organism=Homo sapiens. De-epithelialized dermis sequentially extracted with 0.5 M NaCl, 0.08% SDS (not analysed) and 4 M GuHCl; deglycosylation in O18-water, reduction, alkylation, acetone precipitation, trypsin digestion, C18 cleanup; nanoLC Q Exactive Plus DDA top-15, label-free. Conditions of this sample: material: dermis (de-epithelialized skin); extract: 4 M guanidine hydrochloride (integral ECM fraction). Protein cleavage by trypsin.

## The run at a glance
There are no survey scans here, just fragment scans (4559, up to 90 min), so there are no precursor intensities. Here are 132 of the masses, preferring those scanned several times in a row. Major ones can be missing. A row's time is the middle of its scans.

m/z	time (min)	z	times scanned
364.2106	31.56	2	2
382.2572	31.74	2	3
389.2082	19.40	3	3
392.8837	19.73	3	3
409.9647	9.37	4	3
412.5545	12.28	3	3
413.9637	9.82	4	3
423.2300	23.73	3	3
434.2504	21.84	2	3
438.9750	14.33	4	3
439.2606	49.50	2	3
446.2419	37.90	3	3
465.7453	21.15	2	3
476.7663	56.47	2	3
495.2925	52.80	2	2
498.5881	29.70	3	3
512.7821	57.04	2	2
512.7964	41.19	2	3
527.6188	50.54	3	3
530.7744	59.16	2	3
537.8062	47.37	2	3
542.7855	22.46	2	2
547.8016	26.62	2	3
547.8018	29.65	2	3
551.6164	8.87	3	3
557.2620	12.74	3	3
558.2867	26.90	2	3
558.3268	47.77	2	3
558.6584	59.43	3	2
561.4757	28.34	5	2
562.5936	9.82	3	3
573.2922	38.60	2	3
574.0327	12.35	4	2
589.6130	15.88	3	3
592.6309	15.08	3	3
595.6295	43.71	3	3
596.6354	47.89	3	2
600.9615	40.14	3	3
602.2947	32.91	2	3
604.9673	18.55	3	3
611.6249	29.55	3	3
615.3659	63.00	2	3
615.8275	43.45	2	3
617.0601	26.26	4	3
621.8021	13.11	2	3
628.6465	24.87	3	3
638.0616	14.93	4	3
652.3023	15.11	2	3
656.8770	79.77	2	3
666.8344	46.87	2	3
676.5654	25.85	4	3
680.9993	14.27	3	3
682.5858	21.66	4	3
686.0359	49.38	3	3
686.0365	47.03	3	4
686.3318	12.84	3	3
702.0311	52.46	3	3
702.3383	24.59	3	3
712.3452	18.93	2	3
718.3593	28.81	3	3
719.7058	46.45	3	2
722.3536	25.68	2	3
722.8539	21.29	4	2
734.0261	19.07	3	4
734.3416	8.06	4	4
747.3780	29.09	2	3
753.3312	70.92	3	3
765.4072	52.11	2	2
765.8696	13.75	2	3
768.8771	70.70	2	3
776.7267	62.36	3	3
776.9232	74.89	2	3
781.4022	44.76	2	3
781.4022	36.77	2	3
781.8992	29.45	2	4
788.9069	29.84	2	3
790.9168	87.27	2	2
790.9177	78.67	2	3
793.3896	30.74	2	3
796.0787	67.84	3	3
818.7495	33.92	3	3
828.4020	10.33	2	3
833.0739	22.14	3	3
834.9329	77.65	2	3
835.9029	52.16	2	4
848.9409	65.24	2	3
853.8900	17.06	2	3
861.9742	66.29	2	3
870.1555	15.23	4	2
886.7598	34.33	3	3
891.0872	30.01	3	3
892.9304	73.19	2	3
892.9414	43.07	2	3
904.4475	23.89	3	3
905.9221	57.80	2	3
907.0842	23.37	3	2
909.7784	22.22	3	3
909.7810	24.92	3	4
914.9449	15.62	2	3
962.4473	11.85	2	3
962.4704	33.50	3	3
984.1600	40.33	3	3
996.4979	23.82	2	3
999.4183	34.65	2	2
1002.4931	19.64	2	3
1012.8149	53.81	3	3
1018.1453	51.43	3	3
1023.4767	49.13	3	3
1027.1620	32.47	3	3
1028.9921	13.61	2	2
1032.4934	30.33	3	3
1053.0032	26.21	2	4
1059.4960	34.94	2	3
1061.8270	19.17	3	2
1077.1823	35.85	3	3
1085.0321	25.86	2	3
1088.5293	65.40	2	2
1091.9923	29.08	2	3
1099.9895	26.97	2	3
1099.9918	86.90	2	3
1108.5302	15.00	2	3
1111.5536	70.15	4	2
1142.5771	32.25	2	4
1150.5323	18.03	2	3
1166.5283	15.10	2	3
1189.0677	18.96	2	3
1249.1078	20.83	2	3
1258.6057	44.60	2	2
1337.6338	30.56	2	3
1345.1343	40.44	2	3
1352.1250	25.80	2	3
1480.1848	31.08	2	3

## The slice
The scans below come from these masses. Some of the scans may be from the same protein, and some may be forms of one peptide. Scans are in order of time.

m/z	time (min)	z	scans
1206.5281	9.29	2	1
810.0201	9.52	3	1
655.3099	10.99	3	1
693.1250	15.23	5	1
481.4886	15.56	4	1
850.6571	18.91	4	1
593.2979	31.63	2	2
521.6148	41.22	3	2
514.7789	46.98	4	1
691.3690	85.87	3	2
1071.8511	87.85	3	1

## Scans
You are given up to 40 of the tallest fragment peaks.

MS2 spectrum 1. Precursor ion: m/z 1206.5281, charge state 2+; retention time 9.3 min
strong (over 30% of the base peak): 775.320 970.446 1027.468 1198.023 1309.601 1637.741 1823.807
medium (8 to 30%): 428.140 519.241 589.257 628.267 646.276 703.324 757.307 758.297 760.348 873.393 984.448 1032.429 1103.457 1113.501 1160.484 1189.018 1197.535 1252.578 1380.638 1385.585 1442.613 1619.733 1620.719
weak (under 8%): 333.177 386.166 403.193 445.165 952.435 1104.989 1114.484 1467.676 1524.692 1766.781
Ranked matches: unassigned

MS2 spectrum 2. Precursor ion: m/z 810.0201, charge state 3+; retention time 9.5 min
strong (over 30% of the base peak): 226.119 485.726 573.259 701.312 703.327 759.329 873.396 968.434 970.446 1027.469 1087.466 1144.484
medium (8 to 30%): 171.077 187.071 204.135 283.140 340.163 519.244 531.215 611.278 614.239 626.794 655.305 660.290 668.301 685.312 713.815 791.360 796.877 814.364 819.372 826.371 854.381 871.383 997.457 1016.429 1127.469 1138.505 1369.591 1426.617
Ranked matches:
1. GESGNKGEP[+15.9949]GSAGP[+15.9949]QGP[+15.9949]P[+15.9949]GPSGEEGK (very low)
2. GESGNKGEP[+15.9949]GSAGPQGP[+15.9949]P[+15.9949]GP[+15.9949]SGEEGK (very low)
Too few site-determining ions to place the modification firmly.
Source protein: Collagen alpha-2(I) chain (COL1A2, P08123), if the peptide is right
Annotated peaks under the best match:
* 171.077 = P[+15.9949]G internal
* 187.071 = b2
* 204.135 = y2
* 519.244 = y5
* 573.259 = b6
* 685.312 = y7-H2O
* 703.327 = y7
* 759.329 = b8
* 826.371 = y18-H2O^2
* 873.396 = y9
* 968.434 = y10-H2O
* 1016.429 = b11
* 1087.466 = b12
* 1127.469 = b13-NH3
* 1144.484 = b13

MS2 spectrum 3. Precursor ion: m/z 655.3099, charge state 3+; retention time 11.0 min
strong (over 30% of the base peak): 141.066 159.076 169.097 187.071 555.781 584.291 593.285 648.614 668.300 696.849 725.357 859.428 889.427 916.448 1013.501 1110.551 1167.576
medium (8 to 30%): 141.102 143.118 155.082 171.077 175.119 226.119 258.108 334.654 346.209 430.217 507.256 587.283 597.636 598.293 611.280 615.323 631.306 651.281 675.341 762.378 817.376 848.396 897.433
Ranked matches:
1. GEP[+15.9949]GSAGPQGPPGPSGEEGKR (moderate)
Source protein: Collagen alpha-2(I) chain (COL1A2, P08123), if the peptide is right
Annotated peaks:
* 155.082 = GP internal
* 159.076 = a2
* 171.077 = P[+15.9949]G internal
* 175.119 = y1
* 187.071 = b2
* 226.119 = PQ internal
* 258.108 = P[+15.9949]GS internal
* 430.217 = y8^2
* 507.256 = y10^2
* 555.781 = y11^2
* 584.291 = y12^2
* 593.285 = y19^3
* 675.341 = y6
* 696.849 = y14^2
* 725.357 = y15^2
* 762.378 = y7
* 859.428 = y8
* 889.427 = y19^2
* 916.448 = y9
* 1013.501 = y10
* 1110.551 = y11
* 1167.576 = y12

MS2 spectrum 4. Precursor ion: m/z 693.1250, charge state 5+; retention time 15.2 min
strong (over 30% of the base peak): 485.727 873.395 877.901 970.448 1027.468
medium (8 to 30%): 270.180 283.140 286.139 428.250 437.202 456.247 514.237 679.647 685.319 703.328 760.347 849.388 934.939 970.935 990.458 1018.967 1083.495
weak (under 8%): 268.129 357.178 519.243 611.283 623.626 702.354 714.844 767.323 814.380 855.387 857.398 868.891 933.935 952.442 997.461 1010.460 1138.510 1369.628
Ranked matches:
1. GLVGEP[+15.9949]GPAGSKGESGNKGEP[+15.9949]GSAGPQGPP[+15.9949]GPSGEEGK (very low)
Source protein: Collagen alpha-2(I) chain (COL1A2, P08123), if the peptide is right
Annotated peaks:
* 268.129 = P[+15.9949]GP internal
* 270.180 = b3
* 283.140 = GPQ internal
* 286.139 = VGE internal
* 428.250 = a5
* 437.202 = y9^2
* 456.247 = b5
* 485.727 = y10^2
* 514.237 = y11^2
* 519.243 = y5
* 685.319 = y7-H2O
* 703.328 = y7
* 760.347 = y8
* 855.387 = y9-H2O
* 873.395 = y9
* 952.442 = y10-H2O
* 970.448 = y10
* 1027.468 = y11
* 1138.510 = y12-NH3

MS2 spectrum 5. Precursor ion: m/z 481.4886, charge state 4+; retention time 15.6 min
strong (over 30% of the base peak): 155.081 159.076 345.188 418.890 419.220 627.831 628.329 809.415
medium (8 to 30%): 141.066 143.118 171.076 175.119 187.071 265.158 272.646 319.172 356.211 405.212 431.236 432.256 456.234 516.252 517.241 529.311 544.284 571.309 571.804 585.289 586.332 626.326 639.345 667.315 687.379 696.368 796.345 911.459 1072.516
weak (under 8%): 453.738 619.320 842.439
Ranked matches:
1. GERGPP[+15.9949]GESGAAGPTGPIGSR (very low)
Source protein: Collagen alpha-2(I) chain (COL1A2, P08123), if the peptide is right
Annotated peaks:
* 159.076 = a2
* 175.119 = y1
* 187.071 = b2
* 265.158 = y5^2
* 319.172 = y3
* 432.256 = y4
* 529.311 = y5
* 586.332 = y6
* 667.315 = b7
* 687.379 = y7

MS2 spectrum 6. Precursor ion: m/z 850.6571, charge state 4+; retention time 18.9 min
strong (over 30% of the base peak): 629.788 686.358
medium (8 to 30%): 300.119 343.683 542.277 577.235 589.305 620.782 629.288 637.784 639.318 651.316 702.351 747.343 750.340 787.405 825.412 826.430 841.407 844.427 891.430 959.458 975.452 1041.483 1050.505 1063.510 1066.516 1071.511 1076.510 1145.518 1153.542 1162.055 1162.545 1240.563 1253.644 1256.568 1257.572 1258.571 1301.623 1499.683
Ranked matches:
1. GHNGLDGLKGQP[+15.9949]GAP[+15.9949]GVKGEP[+15.9949]GAP[+15.9949]GENGTPGQTGAR (very low)
Source protein: Collagen alpha-2(I) chain (COL1A2, P08123), if the peptide is right
Annotated peaks:
* 300.119 = GEP[+15.9949] internal
* 343.683 = y7^2
* 577.235 = b6-NH3
* 589.305 = y6
* 620.782 = y13-NH3^2
* 629.288 = y13^2
* 651.316 = b14-NH3^2
* 686.358 = y7
* 747.343 = b8-NH3
* 787.405 = y8
* 844.427 = y9
* 1063.510 = b23-NH3^2
* 1153.542 = y25-NH3^2
* 1162.055 = y25^2
* 1240.563 = y13-NH3
* 1257.572 = y13
* 1301.623 = b14-NH3

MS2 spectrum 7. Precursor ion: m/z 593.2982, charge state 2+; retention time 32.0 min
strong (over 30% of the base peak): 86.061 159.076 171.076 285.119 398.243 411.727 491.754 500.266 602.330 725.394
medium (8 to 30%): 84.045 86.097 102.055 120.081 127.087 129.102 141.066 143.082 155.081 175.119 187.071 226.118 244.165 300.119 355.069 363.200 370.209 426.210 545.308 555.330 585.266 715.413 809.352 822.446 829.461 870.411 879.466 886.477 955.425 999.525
Ranked matches:
1. GEP[+15.9949]GNIGFPGPK (high)
Source protein: Collagen alpha-2(I) chain (COL1A2, P08123)
Annotated peaks:
* 84.045 = E-H2O immonium
* 86.097 = L/I immonium
* 102.055 = E immonium
* 120.081 = F immonium
* 127.087 = PG-CO internal
* 129.102 = y1-H2O
* 143.082 = P[+15.9949]G-CO internal
* 155.081 = PG internal
* 159.076 = a2
* 171.076 = P[+15.9949]G internal
* 187.071 = b2
* 244.165 = y2
* 285.119 = P[+15.9949]GN internal
* 300.119 = b3
* 398.243 = y4
* 491.754 = y10-NH3^2
* 500.266 = y10^2
* 545.308 = y5
* 602.330 = y6
* 715.413 = y7
* 829.461 = y8
* 886.477 = y9
* 999.525 = y10

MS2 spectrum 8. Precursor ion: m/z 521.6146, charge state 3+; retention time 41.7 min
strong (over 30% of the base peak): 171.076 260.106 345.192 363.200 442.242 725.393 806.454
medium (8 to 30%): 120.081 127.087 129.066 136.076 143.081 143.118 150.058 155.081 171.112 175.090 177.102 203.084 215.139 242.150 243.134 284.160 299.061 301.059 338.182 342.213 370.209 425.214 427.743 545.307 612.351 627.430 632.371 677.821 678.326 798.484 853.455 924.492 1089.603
Ranked matches:
1. GAAGLP[+15.9949]GVAGAP[+15.9949]GLP[+15.9949]GPR (very low)
2. GAAGLP[+15.9949]GVAGAP[+15.9949]GLPGP[+15.9949]R (very low)
Too few site-determining ions to place the modification firmly.
Source protein: Collagen alpha-2(I) chain (COL1A2, P08123), if the peptide is right
Annotated peaks under the best match:
* 129.066 = b2
* 242.150 = AGL internal
* 284.160 = GLP[+15.9949] internal
* 342.213 = a5
* 363.200 = y7^2
* 370.209 = b5
* 425.214 = y4-NH3
* 442.242 = y4
* 612.351 = y6
* 725.393 = y7
* 853.455 = y9
* 924.492 = y10

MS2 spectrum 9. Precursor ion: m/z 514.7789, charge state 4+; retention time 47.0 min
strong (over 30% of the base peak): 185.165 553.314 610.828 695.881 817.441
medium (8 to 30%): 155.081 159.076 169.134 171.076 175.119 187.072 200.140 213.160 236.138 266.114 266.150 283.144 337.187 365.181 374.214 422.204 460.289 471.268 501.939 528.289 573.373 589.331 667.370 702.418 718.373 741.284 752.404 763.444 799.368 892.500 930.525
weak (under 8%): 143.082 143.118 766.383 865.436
Ranked matches: no reliable match

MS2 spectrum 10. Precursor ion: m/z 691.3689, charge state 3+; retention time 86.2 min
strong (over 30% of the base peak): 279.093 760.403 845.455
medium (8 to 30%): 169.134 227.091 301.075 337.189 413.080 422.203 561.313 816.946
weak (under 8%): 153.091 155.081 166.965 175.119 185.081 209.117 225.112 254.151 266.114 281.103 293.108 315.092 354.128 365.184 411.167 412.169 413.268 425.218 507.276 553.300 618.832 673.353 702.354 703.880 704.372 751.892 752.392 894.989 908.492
Ranked matches:
1. EGPVGLP[+15.9949]GIDGRP[+15.9949]GPIGPAGAR (very low)
Source protein: Collagen alpha-2(I) chain (COL1A2, P08123), if the peptide is right
Annotated peaks:
* 155.081 = GP internal
* 175.119 = y1
* 254.151 = GPV internal
* 266.114 = b3-H2O
* 365.184 = b4-H2O
* 422.203 = b5-H2O
* 553.300 = b6
* 561.313 = y12^2
* 618.832 = y13^2
* 703.880 = y15^2
* 751.892 = y16-NH3^2
* 752.392 = y16-NH3^2 M+1
* 760.403 = y16^2
* 816.946 = y17^2
* 845.455 = y18^2
* 894.989 = y19^2
* 908.492 = y10

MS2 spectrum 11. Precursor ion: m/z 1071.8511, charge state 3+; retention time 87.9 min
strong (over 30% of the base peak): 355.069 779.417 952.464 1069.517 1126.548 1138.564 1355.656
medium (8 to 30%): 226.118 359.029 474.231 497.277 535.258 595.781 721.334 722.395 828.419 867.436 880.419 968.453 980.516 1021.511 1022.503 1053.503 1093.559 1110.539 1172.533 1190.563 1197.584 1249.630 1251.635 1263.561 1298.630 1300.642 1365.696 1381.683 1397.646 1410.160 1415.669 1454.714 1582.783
Ranked matches:
1. GPSGPP[+15.9949]GPDGNKGEP[+15.9949]GVVGAVGTAGPSGPSGLP[+15.9949]GER (very low)
Source protein: Collagen alpha-2(I) chain (COL1A2, P08123), if the peptide is right
Annotated peaks:
* 226.118 = AGP internal
* 474.231 = y4
* 828.419 = y8
* 867.436 = y9-H2O
* 880.419 = b20^2
* 1069.517 = y11
* 1126.548 = y12
* 1197.584 = y13
* 1263.561 = b14
* 1298.630 = y14
* 1355.656 = y15
* 1454.714 = y16
* 1582.783 = y18

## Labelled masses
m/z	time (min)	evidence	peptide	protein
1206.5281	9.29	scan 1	not assigned	-
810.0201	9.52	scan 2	GESGNKGEP[+15.9949]GSAGP[+15.9949]QGP[+15.9949]P[+15.9949]GPSGEEGK (only a guess)	COL1A2, if the peptide is right
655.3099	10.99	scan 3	GEP[+15.9949]GSAGPQGPPGPSGEEGKR (uncertain)	COL1A2, if the peptide is right
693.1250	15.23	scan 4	GLVGEP[+15.9949]GPAGSKGESGNKGEP[+15.9949]GSAGPQGPP[+15.9949]GPSGEEGK (only a guess)	COL1A2, if the peptide is right
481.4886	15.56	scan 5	GERGPP[+15.9949]GESGAAGPTGPIGSR (only a guess)	COL1A2, if the peptide is right
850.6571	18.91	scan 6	GHNGLDGLKGQP[+15.9949]GAP[+15.9949]GVKGEP[+15.9949]GAP[+15.9949]GENGTPGQTGAR (only a guess)	COL1A2, if the peptide is right
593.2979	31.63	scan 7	GEP[+15.9949]GNIGFPGPK	COL1A2
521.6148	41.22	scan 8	GAAGLP[+15.9949]GVAGAP[+15.9949]GLP[+15.9949]GPR (only a guess)	COL1A2, if the peptide is right
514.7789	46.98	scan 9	not assigned	-
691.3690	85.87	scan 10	EGPVGLP[+15.9949]GIDGRP[+15.9949]GPIGPAGAR (only a guess)	COL1A2, if the peptide is right
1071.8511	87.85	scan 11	GPSGPP[+15.9949]GPDGNKGEP[+15.9949]GVVGAVGTAGPSGPSGLP[+15.9949]GER (only a guess)	COL1A2, if the peptide is right